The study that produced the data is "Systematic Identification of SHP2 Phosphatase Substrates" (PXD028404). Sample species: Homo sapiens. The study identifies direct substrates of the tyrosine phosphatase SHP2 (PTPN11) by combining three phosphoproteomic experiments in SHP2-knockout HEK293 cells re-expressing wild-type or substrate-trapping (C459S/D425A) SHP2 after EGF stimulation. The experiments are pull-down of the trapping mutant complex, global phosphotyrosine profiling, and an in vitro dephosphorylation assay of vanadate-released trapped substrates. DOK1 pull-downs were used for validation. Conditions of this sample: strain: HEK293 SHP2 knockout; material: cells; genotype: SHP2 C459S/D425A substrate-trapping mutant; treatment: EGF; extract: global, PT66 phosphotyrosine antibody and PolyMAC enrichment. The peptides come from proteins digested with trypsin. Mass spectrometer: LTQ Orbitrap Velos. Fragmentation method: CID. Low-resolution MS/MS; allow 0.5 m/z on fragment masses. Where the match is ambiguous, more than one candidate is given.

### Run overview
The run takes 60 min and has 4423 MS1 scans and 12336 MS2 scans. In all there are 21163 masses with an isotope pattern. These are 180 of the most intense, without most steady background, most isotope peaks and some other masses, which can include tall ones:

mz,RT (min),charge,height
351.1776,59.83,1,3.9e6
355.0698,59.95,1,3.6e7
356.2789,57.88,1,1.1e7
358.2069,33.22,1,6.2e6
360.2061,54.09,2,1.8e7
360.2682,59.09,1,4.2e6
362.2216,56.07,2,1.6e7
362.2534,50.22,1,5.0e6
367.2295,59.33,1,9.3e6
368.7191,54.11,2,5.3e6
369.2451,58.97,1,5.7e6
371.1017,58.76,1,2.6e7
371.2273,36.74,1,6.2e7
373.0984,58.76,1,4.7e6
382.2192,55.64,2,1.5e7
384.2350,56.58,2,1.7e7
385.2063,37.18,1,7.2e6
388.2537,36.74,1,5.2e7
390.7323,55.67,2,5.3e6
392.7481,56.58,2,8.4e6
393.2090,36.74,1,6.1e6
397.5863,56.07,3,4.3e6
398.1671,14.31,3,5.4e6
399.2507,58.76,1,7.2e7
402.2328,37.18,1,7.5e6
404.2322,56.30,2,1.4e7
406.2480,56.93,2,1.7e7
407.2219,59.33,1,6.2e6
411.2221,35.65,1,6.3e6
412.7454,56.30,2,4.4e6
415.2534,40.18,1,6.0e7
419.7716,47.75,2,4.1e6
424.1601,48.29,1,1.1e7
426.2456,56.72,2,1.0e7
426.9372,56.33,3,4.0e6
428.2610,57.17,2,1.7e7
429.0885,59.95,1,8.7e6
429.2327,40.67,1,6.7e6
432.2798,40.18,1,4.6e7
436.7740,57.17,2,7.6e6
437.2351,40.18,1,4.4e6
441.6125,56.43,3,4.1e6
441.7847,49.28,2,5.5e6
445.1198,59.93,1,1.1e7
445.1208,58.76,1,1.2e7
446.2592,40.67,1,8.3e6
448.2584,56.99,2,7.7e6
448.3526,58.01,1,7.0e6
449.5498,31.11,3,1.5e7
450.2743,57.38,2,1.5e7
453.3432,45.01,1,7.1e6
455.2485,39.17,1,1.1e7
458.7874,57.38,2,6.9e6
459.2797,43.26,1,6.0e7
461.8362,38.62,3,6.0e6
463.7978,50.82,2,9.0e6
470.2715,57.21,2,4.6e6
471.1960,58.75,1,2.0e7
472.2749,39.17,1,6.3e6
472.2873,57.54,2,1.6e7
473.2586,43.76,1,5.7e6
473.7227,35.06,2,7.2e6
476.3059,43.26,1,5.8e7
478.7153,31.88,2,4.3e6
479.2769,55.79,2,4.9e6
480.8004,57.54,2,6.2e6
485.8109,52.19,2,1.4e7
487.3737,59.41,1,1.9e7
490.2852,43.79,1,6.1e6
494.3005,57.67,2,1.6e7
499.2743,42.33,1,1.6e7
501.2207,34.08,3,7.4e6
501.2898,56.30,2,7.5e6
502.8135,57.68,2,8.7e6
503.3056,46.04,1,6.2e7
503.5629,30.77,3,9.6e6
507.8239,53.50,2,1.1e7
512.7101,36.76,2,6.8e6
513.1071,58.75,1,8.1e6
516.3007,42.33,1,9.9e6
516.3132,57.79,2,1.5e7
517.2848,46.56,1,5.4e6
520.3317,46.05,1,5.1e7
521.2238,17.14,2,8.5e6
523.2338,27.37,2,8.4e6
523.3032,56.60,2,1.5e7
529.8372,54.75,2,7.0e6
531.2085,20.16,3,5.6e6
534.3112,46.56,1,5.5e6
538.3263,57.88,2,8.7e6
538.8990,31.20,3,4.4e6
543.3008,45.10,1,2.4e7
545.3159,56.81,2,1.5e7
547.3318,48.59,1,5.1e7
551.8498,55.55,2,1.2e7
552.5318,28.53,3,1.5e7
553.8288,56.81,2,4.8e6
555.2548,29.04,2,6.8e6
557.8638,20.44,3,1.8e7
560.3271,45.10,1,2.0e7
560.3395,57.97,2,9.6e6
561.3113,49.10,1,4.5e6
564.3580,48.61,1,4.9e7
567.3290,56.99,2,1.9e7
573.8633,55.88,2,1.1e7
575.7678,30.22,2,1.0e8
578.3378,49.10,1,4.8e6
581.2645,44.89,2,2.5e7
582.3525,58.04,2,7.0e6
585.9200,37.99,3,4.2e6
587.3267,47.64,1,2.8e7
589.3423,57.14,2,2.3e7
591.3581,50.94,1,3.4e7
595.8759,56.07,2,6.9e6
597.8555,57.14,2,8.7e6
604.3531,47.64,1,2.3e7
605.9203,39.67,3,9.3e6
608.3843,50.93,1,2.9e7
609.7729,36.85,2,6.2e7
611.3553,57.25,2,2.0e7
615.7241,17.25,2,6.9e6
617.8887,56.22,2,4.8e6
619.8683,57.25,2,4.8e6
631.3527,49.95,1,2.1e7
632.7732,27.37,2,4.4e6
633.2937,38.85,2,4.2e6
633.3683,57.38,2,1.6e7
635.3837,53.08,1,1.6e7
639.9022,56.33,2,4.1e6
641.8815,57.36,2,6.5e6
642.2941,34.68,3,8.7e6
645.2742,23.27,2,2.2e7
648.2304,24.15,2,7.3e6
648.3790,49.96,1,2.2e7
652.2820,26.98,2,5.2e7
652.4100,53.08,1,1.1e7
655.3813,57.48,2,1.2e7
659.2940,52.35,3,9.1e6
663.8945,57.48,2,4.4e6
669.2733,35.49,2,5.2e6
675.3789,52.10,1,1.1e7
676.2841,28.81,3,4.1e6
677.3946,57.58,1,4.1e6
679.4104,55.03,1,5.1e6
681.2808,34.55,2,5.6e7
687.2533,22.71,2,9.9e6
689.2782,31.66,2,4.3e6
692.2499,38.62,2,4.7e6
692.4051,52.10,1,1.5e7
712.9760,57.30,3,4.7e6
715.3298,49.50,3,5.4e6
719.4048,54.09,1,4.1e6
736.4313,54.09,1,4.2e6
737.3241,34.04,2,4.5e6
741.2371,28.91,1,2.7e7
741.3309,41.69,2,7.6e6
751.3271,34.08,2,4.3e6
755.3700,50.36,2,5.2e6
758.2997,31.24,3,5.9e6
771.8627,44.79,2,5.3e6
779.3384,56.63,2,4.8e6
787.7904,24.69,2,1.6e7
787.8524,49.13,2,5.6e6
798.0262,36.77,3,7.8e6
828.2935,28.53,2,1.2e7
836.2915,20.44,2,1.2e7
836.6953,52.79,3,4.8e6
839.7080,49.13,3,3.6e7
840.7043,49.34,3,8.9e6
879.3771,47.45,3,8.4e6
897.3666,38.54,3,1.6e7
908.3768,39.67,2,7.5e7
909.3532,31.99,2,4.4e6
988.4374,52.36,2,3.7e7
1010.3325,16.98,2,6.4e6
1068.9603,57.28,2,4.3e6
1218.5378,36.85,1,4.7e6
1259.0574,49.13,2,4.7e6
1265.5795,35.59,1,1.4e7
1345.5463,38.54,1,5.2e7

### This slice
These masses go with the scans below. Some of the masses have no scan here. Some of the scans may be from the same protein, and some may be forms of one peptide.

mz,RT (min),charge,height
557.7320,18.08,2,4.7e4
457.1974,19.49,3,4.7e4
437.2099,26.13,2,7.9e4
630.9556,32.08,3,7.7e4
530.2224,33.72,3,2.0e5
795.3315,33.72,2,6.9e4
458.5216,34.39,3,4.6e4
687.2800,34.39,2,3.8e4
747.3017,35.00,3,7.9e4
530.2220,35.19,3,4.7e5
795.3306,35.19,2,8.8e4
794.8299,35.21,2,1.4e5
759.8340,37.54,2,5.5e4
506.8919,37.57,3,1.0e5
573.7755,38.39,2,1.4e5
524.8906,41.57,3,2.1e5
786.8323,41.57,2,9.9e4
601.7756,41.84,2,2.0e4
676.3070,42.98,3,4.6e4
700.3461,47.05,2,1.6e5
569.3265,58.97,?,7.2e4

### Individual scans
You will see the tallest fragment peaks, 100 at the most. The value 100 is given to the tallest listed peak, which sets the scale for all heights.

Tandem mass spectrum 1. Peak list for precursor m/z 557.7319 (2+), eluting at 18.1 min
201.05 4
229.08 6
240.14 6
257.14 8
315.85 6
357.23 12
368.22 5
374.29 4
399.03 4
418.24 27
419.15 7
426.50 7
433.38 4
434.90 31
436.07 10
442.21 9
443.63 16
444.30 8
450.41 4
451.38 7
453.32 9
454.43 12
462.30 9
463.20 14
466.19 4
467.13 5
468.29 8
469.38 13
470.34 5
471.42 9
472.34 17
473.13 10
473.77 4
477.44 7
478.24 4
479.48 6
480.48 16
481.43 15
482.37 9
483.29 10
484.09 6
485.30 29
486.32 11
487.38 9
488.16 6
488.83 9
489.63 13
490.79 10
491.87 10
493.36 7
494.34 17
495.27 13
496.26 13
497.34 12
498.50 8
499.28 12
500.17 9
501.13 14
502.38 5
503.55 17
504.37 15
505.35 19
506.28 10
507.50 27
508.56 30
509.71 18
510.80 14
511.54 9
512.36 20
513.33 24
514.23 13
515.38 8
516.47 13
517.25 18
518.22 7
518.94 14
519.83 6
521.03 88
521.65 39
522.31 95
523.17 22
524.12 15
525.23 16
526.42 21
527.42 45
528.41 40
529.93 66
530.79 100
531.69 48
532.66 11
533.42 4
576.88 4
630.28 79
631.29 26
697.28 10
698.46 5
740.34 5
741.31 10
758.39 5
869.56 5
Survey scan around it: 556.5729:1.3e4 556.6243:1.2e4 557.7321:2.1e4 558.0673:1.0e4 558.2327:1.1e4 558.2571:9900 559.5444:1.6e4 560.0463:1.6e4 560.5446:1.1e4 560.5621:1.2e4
Peak labels: y2 at 418.24; y4 at 630.28; y5 at 758.39; b2 at 229.08; b3 at 357.23; b4 at 485.30; b6 at 697.28; y5-H2O at 740.34; b4-NH3 at 468.29; y2 isotope at 419.15; b4 isotope at 486.32; y4 isotope at 631.29; b6 isotope at 698.46
Suggested sequence: VEQQPDY[+79.9663]R [firm, 99%]

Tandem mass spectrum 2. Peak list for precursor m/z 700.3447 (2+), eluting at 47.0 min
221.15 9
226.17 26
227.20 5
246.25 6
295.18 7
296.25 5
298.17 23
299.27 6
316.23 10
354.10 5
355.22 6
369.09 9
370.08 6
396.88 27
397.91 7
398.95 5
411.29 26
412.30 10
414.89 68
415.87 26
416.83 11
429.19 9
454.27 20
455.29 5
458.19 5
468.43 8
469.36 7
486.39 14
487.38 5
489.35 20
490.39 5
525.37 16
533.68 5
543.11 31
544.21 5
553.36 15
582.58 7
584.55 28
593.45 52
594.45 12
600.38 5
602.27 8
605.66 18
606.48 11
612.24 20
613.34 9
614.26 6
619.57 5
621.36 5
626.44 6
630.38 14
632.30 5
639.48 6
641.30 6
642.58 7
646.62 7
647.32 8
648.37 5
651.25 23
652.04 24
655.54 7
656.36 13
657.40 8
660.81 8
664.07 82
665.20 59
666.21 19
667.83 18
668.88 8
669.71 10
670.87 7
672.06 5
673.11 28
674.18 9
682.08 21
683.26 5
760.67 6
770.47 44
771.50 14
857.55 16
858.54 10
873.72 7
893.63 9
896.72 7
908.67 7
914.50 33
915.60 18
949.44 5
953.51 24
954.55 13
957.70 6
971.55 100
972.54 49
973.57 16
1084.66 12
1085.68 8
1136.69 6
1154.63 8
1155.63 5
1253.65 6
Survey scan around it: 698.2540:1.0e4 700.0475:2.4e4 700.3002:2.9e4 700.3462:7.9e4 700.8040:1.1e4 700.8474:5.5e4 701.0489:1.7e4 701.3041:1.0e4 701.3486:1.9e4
Peak labels: y2 at 246.25; y3 at 489.35; y4 at 602.27; y6 at 770.47; y7 at 857.55; y8 at 914.50; y9 at 971.55; y10 at 1084.66; y10 2+ at 543.11; y11 2+ at 593.45; b3 at 316.23; b7 at 630.38; b11 at 1154.63; b12 at 1253.65; y9-H2O at 953.51; b3-H2O at 298.17; b4-H2O at 411.29; b6-H2O at 525.37; b10-H2O at 893.63; b11-H2O at 1136.69; b4 or y7 2+ at 429.19; b5 or y9 2+ at 486.39; b4-H2O isotope at 412.30; y3 isotope at 490.39; y6 isotope at 771.50; y7 isotope at 858.54; y8 isotope at 915.60; y9 isotope at 972.54; y10 isotope at 1085.68; b11 isotope at 1155.63
Suggested sequence: DVTIGGSAPIY[+79.9663]VK [firm, 98%]

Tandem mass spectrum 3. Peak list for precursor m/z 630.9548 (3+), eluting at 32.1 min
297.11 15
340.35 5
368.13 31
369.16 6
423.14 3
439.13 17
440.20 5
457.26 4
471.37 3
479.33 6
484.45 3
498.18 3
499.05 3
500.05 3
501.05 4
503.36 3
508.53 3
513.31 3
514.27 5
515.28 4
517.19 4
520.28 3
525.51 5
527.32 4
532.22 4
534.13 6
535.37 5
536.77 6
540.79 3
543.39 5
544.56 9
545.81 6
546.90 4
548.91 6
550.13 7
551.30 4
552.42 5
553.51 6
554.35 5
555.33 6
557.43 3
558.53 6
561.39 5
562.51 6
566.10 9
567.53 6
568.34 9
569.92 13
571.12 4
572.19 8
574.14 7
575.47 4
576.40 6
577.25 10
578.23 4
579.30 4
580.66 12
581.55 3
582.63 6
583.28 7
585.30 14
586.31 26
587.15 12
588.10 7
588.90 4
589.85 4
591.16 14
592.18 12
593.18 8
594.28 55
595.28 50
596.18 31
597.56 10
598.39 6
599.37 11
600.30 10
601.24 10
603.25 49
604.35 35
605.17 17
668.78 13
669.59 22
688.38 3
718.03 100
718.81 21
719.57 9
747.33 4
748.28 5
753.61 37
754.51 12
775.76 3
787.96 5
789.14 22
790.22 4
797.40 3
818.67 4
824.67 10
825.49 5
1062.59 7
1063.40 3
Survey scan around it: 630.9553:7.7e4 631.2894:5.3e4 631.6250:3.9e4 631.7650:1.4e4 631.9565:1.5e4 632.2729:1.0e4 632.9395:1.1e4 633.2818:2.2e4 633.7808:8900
Peak labels: y7 at 747.33; y12 2+ at 669.59; y13 2+ at 718.03; y14 2+ at 753.61; y16 2+ at 824.67; b5 at 457.26; b4-H2O at 368.13; b3-H2O or y3-H2O at 297.11; b5-H2O or y9-H3PO4 2+ at 439.13; y15 2+ or b15 2+ at 789.14
Suggested sequence: ENAAAPS[+79.9663]PVRAPAPS[+79.9663]PAK [good, 90%]

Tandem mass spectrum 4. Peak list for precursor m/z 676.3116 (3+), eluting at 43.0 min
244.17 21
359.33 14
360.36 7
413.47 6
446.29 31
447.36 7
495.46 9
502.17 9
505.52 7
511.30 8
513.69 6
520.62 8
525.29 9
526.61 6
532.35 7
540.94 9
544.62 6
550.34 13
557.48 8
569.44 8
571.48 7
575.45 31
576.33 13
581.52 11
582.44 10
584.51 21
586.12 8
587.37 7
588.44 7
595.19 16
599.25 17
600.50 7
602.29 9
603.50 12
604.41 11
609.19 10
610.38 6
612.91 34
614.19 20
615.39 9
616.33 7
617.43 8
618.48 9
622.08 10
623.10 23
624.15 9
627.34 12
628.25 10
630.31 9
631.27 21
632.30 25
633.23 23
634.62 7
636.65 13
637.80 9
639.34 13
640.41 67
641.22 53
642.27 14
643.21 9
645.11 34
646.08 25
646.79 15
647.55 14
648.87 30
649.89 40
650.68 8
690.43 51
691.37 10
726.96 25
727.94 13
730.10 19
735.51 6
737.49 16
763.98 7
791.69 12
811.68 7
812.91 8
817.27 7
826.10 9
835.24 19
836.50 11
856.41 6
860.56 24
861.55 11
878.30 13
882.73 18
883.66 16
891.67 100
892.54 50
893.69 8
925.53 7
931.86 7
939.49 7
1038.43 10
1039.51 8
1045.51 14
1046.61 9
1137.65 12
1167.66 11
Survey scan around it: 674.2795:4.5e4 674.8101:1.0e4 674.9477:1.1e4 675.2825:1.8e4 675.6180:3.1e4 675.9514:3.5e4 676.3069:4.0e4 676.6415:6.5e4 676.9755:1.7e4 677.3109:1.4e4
Peak labels: y3 at 359.33; y4 at 446.29; y5 at 575.45; y6 at 690.43; y8 at 860.56; y9 2+ at 495.46; b8 at 925.53; b10 at 1167.66; b10 2+ at 584.51; b11 2+ at 612.91; b13 2+ at 726.96; b14 2+ at 791.69; b15 2+ at 835.24; y11-H2O 2+ at 571.48; y4 isotope at 447.36; y5 isotope at 576.33; y6 isotope at 691.37; y8 isotope at 861.55
Suggested sequence: ISHSLY[+79.9663]SGIEGLDESPSR [good, 90%]; alternatively IS[+79.9663]HSLYSGIEGLDESPSR [speculative, 5%]
Positional isomers that this scan does not fully resolve.

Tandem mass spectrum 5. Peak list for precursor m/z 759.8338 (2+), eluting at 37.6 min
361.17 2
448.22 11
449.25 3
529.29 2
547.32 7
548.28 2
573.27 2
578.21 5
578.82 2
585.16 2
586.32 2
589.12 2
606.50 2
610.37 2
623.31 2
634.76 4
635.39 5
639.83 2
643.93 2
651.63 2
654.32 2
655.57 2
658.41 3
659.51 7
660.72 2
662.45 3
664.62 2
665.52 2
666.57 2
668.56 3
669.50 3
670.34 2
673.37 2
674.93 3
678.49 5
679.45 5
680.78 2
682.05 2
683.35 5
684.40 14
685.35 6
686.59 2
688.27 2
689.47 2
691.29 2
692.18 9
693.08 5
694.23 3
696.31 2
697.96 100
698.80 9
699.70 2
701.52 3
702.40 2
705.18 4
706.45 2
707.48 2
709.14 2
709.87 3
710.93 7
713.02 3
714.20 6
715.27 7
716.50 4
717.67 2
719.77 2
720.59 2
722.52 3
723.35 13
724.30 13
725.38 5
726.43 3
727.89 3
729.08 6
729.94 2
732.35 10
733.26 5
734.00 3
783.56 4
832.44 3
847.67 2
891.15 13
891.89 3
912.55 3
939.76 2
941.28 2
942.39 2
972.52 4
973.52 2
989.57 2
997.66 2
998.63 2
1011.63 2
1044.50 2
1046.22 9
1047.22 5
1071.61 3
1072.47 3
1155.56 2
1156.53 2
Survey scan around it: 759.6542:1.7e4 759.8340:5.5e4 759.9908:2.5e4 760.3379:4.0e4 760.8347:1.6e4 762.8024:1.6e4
Peak labels: y3 at 361.17; y4 at 448.22; y5 at 547.32; y6 at 684.40; y7 at 783.56; y8 at 912.55; y9 at 1155.56; b7 at 972.52; b8 at 1071.61; y4 isotope at 449.25; y5 isotope at 548.28; y6 isotope at 685.35; b7 isotope at 973.52; b8 isotope at 1072.47
Suggested sequence: YSLY[+79.9663]EVHVSGER [good, 90%]

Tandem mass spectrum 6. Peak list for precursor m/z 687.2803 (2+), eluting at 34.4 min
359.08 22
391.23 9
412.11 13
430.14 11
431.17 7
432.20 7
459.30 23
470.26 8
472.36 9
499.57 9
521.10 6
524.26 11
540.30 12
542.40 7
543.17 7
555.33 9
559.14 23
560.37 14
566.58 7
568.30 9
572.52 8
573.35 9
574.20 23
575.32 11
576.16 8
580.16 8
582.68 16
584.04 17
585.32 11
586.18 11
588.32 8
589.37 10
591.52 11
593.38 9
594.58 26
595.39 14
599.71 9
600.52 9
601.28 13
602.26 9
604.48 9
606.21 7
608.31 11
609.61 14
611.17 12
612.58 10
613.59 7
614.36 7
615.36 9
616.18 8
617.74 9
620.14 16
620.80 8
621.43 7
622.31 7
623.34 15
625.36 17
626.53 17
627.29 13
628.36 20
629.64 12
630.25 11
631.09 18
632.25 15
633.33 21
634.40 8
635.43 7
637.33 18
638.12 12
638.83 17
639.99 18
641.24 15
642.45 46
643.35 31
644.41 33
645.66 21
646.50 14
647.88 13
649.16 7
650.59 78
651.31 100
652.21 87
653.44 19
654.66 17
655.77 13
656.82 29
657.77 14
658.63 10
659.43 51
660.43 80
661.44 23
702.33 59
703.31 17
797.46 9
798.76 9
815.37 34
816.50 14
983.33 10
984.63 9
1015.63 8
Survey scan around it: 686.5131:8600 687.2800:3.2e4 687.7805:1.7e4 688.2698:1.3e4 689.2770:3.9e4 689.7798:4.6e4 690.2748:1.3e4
Peak labels: y3 at 459.30; y4 at 574.20; y5 at 702.33; y6 at 815.37; y8 at 1015.63; b2 at 359.08; b3 at 430.14; b4 at 559.14; y9-H2O 2+ at 620.80; b3-H2O at 412.11; y4 isotope at 575.32; y5 isotope at 703.31; y6 isotope at 816.50
Suggested sequence: DY[+79.9663]AEIQDFHR [good, 90%]

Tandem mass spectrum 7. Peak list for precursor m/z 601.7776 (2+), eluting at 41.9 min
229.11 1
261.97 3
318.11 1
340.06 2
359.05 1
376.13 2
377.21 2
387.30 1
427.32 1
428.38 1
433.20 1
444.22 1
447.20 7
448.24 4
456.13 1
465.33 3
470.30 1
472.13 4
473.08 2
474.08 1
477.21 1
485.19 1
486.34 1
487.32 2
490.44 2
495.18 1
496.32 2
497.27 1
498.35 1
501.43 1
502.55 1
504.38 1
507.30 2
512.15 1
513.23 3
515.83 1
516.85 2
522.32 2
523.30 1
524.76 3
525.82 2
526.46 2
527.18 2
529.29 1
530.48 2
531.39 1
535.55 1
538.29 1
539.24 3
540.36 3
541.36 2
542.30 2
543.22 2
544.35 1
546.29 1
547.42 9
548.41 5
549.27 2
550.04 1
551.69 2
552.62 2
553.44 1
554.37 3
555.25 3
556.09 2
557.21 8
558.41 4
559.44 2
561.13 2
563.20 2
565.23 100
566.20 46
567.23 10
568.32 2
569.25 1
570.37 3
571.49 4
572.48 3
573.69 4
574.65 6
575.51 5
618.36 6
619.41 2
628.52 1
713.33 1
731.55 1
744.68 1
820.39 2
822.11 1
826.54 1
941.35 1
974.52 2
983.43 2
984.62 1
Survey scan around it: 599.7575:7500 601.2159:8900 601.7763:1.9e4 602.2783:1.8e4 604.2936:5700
Peak labels: y2 at 261.97; y3 at 377.21; y5 at 547.42; y6 at 618.36; b3 at 472.13; a4 at 557.21; b3 isotope at 473.08; y6 isotope at 619.41
Suggested sequence: IDY[+79.9663]IAGLDSR [good, 90%]

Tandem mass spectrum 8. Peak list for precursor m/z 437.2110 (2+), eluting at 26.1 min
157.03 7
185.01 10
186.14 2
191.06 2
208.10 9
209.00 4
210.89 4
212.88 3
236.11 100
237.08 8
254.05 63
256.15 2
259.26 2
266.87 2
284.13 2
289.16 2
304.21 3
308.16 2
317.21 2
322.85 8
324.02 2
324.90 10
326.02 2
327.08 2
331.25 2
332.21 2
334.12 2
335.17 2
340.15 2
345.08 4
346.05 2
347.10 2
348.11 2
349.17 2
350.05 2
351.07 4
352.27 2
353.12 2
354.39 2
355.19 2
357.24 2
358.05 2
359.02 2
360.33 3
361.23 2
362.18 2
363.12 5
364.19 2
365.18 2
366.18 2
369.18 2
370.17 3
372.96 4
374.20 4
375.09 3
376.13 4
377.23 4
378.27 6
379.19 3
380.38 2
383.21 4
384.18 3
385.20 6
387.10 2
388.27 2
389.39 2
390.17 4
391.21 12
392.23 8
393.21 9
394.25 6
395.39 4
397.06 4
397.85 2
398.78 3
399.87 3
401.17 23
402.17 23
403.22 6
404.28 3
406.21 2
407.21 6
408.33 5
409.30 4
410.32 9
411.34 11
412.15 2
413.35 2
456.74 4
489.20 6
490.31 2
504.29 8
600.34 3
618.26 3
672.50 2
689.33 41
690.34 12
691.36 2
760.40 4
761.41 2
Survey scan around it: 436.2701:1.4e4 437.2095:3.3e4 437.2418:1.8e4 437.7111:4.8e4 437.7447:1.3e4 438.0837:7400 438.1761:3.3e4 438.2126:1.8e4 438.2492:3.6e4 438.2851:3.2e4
Peak labels: y2 at 390.17; y3 at 489.20; y4 at 618.26; y5 at 689.33; y6 at 760.40; b2 at 185.01; b4 at 385.20; a2 at 157.03; y3 isotope at 490.31; y5 isotope at 690.34; y6 isotope at 761.41
Suggested sequence: LAAEVY[+79.9663]K [tentative, 55%]

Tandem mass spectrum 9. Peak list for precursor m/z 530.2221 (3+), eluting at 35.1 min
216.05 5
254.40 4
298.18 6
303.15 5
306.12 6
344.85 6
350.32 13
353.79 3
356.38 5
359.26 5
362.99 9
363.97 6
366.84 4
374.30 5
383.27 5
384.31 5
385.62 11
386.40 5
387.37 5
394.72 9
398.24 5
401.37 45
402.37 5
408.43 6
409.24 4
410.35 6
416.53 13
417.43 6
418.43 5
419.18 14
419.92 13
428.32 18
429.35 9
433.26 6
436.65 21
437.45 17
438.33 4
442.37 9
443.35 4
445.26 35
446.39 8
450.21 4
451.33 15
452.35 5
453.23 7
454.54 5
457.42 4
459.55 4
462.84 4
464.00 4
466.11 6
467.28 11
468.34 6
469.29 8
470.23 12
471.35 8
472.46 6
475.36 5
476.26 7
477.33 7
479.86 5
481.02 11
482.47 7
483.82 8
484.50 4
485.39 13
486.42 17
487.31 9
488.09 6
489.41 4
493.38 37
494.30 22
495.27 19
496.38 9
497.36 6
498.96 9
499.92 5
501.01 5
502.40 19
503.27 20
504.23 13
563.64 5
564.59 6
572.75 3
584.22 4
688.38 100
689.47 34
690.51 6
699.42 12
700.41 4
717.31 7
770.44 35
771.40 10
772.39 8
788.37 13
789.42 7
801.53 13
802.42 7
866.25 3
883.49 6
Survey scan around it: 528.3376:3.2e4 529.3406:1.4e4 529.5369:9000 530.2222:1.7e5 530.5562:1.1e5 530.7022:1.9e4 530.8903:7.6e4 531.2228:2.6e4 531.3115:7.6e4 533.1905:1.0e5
Peak labels: y3 at 374.30; y4 at 445.26; y5 at 688.38; y6 at 801.53; y6 2+ at 401.37; y7 2+ at 436.65; b6 at 717.31; b7 at 788.37; b7 2+ at 394.72; b8 2+ at 451.33; b6-H2O 2+ at 350.32; b8-H2O 2+ at 442.37; y4-NH3 or y7-NH3 2+ at 428.32; y4 isotope at 446.39; y5 isotope at 689.47; b7 isotope at 789.42; y6 isotope at 802.42
Suggested sequence: EGHM[+15.9949]MDALY[+79.9663]AQVK [good, 85%]; alternatively EGHMM[+15.9949]DALY[+79.9663]AQVK [speculative, 15%]
Positional isomers that this scan does not fully resolve.

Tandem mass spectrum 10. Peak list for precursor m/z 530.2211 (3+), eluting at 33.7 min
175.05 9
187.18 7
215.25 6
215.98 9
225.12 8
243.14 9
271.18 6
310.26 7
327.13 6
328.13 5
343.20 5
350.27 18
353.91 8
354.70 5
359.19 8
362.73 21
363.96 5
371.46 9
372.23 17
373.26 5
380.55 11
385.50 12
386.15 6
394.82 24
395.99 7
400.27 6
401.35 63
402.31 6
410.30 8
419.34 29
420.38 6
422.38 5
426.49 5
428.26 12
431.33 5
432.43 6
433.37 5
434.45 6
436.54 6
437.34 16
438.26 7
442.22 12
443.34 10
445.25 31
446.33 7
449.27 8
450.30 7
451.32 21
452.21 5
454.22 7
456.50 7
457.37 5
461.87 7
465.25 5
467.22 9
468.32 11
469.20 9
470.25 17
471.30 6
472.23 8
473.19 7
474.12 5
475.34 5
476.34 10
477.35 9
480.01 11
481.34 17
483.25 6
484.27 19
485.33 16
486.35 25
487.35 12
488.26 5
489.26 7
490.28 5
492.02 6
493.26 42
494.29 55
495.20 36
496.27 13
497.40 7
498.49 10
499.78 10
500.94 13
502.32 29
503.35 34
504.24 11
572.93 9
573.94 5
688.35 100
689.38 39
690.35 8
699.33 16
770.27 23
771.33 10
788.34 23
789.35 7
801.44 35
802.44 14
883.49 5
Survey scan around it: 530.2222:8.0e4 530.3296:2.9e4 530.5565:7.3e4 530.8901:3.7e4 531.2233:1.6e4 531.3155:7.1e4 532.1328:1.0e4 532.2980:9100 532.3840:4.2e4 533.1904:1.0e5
The same precursor as scan 9. Recurring here: scan 9's b7, b7 2+, b8 2+, y4, y5, y6 and y6 2+.
Peak labels: y4 at 445.25; y5 at 688.35; y6 at 801.44; y6 2+ at 401.35; y8 2+ at 494.29; b2 at 187.18; b7 at 788.34; b7 2+ at 394.82; b8 2+ at 451.32; b9 2+ at 572.93; b6-H2O 2+ at 350.27; y4 isotope at 446.33; y5 isotope at 689.38; b7 isotope at 789.35; y6 isotope at 802.44
Suggested sequence: EGHM[+15.9949]MDALY[+79.9663]AQVK [tentative, 55%]; alternatively EGHMM[+15.9949]DALY[+79.9663]AQVK [tentative, 45%]
Positional isomers that this scan does not fully resolve.

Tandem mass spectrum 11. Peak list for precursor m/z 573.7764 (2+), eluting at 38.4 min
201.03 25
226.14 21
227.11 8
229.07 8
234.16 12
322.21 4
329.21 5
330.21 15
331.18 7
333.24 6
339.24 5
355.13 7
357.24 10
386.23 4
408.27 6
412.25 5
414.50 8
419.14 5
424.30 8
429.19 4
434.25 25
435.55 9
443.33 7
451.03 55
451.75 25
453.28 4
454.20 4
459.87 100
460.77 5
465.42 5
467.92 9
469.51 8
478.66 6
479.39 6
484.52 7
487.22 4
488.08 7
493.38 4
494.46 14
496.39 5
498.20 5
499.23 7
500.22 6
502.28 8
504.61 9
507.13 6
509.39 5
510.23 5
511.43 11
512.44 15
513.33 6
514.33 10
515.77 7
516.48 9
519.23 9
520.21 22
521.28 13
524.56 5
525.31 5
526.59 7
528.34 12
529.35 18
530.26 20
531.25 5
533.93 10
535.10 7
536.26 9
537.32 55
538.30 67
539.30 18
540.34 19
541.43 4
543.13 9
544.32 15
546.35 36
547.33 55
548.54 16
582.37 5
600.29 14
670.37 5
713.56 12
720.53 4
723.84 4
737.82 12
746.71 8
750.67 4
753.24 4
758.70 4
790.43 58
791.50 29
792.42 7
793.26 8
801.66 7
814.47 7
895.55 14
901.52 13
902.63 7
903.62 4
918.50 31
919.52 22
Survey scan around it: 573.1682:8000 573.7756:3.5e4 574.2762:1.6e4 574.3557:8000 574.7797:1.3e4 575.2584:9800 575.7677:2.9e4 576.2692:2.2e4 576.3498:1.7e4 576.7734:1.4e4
Peak labels: y2 at 234.16; y3 at 333.24; y4 at 434.25; y5 at 547.33; y6 at 790.43; y7 at 918.50; y7 2+ at 459.87; y8 2+ at 516.48; b2 at 229.07; b3 at 357.24; b4 at 600.29; b6 at 814.47; y5-H2O at 529.35; b3-H2O at 339.24; a3 at 329.21; y6 isotope at 791.50; y7 isotope at 919.52
Suggested sequence: DLQY[+79.9663]ITVSK [firm, 99%]

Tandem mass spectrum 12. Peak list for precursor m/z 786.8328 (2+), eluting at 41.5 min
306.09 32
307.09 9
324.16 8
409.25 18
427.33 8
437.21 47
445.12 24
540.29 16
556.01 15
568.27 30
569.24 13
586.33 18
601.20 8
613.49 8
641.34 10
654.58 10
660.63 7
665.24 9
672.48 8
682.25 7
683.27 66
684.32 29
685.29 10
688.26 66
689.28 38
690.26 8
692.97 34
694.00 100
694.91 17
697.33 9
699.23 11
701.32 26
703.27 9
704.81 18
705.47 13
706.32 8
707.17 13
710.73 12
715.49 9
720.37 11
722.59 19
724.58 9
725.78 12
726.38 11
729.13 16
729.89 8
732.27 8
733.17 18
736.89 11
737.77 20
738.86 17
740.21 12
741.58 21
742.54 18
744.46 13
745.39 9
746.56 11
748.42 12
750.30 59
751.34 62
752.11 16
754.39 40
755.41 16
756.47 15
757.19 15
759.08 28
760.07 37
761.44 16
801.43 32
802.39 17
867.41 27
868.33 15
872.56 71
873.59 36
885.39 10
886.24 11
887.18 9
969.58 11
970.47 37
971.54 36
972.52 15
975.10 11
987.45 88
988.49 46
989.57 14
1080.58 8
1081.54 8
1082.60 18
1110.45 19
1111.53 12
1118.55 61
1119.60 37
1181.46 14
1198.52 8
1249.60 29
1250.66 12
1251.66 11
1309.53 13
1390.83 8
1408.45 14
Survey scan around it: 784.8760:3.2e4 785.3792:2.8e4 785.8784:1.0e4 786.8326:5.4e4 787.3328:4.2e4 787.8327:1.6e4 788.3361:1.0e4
Against scan 9, the neutral mass is about 15.99 Da lighter. Shared peaks include scan 9's y5 and y6. Shifted by that mass: scan 9's b6 to 701.32.
Peak labels: y5 at 688.26; y6 at 801.43; y7 at 872.56; y8 at 987.45; y9 at 1118.55; y10 at 1249.60; y11 2+ at 694.00; y12 2+ at 722.59; b3 at 324.16; b5 at 586.33; b6 at 701.32; b8 at 885.39; y4-H2O at 427.33; b3-H2O at 306.09; b4-H2O at 437.21; b5-H2O at 568.27; b6-H2O at 683.27; b8-H2O at 867.41; b9-H2O at 1110.45; b10-H2O at 1181.46; b11-H2O at 1309.53; b5-H2O isotope at 569.24; b6-H2O isotope at 684.32; y5 isotope at 689.28; y6 isotope at 802.39; b8-H2O isotope at 868.33; y7 isotope at 873.59; y8 isotope at 988.49; b9-H2O isotope at 1111.53; y9 isotope at 1119.60; y10 isotope at 1250.66
Suggested sequence: EGHMMDALY[+79.9663]AQVK [firm, 99%]

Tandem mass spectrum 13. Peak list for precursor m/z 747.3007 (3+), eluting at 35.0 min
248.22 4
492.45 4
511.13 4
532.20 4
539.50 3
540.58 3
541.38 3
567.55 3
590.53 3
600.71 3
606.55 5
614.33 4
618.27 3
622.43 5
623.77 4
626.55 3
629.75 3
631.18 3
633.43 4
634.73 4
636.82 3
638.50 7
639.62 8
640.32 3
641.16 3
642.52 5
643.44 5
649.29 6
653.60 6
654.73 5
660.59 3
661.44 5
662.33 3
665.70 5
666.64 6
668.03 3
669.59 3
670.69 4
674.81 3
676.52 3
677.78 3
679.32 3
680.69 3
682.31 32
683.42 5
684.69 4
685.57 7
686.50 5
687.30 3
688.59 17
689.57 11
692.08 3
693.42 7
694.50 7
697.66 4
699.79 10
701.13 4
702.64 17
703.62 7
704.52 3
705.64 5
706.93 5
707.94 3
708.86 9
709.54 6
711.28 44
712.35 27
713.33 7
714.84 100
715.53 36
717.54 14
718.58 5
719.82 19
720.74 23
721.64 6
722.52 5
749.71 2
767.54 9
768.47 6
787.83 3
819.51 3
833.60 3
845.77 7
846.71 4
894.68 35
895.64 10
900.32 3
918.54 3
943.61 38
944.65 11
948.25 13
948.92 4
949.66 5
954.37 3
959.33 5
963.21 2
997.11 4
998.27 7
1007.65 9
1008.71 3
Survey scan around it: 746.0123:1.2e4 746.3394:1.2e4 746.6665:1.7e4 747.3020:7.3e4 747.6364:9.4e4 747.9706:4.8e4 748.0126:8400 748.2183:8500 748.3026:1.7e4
Peak labels: y2 at 248.22; y15 2+ at 943.61; y16 2+ at 1007.65; b6 at 638.50; b7 at 767.54; b11 2+ at 702.64; b16-H3PO4 2+ at 948.25; y10-H3PO4 2+ or y16-H3PO4 3+ at 639.62; y10 2+ or y11-H3PO4 2+ at 688.59; y14 2+ or y15-H3PO4 2+ at 894.68; prec-H3PO4 3+ at 714.84; b7 isotope at 768.47
Suggested sequence: LLKPGEEPS[+79.9663]EY[+79.9663]TDEEDTK [tentative, 55%]; alternatively LLKPGEEPS[+79.9663]EYT[+79.9663]DEEDTK [speculative, 20%]; alternatively LLKPGEEPSEY[+79.9663]T[+79.9663]DEEDTK [speculative, 15%]; alternatively LLKPGEEPS[+79.9663]EYTDEEDT[+79.9663]K [speculative, 5%]
Positional isomers that this scan does not fully resolve.

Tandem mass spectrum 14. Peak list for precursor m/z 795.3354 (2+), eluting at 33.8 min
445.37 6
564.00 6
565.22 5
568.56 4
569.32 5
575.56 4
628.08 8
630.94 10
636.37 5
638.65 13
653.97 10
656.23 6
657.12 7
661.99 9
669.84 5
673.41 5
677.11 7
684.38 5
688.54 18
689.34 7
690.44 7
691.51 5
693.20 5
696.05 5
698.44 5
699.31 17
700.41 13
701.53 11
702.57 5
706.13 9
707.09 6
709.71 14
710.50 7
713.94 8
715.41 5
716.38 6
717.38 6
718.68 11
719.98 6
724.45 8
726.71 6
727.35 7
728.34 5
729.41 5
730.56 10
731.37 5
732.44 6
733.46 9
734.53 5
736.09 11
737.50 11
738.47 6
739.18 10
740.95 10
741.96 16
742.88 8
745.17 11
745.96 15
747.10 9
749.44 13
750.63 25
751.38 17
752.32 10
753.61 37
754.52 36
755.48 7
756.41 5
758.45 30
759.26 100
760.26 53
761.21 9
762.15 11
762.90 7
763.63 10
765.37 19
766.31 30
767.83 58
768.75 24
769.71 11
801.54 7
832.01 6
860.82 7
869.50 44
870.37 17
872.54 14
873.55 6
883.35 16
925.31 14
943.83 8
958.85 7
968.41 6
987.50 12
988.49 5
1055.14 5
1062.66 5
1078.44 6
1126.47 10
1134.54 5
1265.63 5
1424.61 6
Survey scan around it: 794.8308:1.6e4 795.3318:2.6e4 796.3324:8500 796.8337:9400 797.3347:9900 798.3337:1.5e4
Peak labels: y4 at 445.37; y5 at 688.54; y6 at 801.54; y7 at 872.54; y8 at 987.50; y9 at 1134.54; y10 at 1265.63; y12 2+ at 730.56; b6 at 717.38; b6-H2O at 699.31; b8-H2O at 883.35; b9-H2O at 1126.47; b12-H2O at 1424.61; y8 isotope at 988.49
Suggested sequence: EGHMM[+15.9949]DALY[+79.9663]AQVK isolated at M+1 [fair, 75%]; alternatively EGHM[+15.9949]MDALY[+79.9663]AQVK isolated at M+1 [speculative, 15%]
Positional isomers that this scan does not fully resolve.

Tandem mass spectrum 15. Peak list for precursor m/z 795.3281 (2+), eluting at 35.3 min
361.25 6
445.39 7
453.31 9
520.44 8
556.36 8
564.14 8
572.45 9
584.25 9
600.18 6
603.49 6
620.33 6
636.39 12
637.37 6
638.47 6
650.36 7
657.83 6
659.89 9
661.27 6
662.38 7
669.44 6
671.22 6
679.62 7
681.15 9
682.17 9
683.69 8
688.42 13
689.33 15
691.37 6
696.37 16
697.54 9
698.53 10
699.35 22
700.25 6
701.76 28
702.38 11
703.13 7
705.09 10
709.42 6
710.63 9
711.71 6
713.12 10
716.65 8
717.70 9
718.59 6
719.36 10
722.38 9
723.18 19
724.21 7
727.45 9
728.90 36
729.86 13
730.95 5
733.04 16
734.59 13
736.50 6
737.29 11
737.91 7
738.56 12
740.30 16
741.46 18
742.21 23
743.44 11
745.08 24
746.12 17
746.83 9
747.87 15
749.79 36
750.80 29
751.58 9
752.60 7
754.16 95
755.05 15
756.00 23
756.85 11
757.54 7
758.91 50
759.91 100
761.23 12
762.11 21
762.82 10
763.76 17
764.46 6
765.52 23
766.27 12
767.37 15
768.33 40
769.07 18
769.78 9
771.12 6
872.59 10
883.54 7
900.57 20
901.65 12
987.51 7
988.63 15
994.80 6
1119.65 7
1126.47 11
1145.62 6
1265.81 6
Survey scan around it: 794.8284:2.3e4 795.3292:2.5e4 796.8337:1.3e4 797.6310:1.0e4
Peak labels: y4 at 445.39; y5 at 688.42; y7 at 872.59; y8 at 987.51; y11 2+ at 701.76; y5-NH3 at 671.22; b5-H2O at 584.25; b9-H2O at 1126.47
Suggested sequence: EGHM[+15.9949]MDALY[+79.9663]AQVK isolated at M+1 [tentative, 45%]; alternatively EGHMM[+15.9949]DALY[+79.9663]AQVK isolated at M+1 [speculative, 10%]
Positional isomers that this scan does not fully resolve.

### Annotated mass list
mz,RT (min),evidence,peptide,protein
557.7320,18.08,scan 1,VEQQPDY[+79.9663]R,AFDN
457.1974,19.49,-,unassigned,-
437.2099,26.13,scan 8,LAAEVY[+79.9663]K (uncertain),"AFDN, if the peptide is right"
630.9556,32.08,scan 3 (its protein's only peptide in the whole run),ENAAAPS[+79.9663]PVRAPAPS[+79.9663]PAK,PALM (rests on one peptide)
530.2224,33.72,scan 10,EGHM[+15.9949]MDALY[+79.9663]AQVK (site uncertain),PARD3
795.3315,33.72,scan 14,EGHMM[+15.9949]DALY[+79.9663]AQVK isolated at M+1 (site uncertain),PARD3
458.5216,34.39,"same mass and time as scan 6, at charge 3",DY[+79.9663]AEIQDFHR,PARD3
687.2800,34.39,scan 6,DY[+79.9663]AEIQDFHR,PARD3
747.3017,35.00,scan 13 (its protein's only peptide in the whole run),LLKPGEEPS[+79.9663]EY[+79.9663]TDEEDTK (site uncertain),PGRMC2 (rests on one peptide)
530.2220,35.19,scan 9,EGHM[+15.9949]MDALY[+79.9663]AQVK (site uncertain),PARD3
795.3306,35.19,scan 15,EGHM[+15.9949]MDALY[+79.9663]AQVK isolated at M+1 (only a guess),"PARD3, if the peptide is right"
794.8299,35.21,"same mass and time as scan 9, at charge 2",EGHM[+15.9949]MDALY[+79.9663]AQVK (site uncertain),PARD3
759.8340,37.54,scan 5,YSLY[+79.9663]EVHVSGER,AFDN
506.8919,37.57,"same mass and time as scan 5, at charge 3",YSLY[+79.9663]EVHVSGER,AFDN
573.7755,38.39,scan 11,DLQY[+79.9663]ITVSK,AFDN
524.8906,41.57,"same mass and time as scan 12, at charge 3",EGHMMDALY[+79.9663]AQVK,PARD3
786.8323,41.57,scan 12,EGHMMDALY[+79.9663]AQVK,PARD3
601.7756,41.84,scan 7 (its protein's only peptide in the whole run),IDY[+79.9663]IAGLDSR,APRT (rests on one peptide)
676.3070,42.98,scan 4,ISHSLY[+79.9663]SGIEGLDESPSR (site uncertain),PARD3
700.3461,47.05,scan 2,DVTIGGSAPIY[+79.9663]VK,PARD3
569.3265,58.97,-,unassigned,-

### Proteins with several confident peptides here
- Scans 1, 5 and 11: 3 peptides of Afadin (AFDN, P55196). These scans cover residues 91-102, 578-585 and 1494-1502 of its 1824 residues. Scan 8 may belong here too.
- Scans 2, 4, 6, 9, 10, 12 and 14: 4 peptides of Partitioning defective 3 homolog (PARD3, Q8TEW0). These scans cover residues 479-491, 714-731, 1079-1088 and 1119-1131 of its 1356 residues. Scan 15 may belong here too.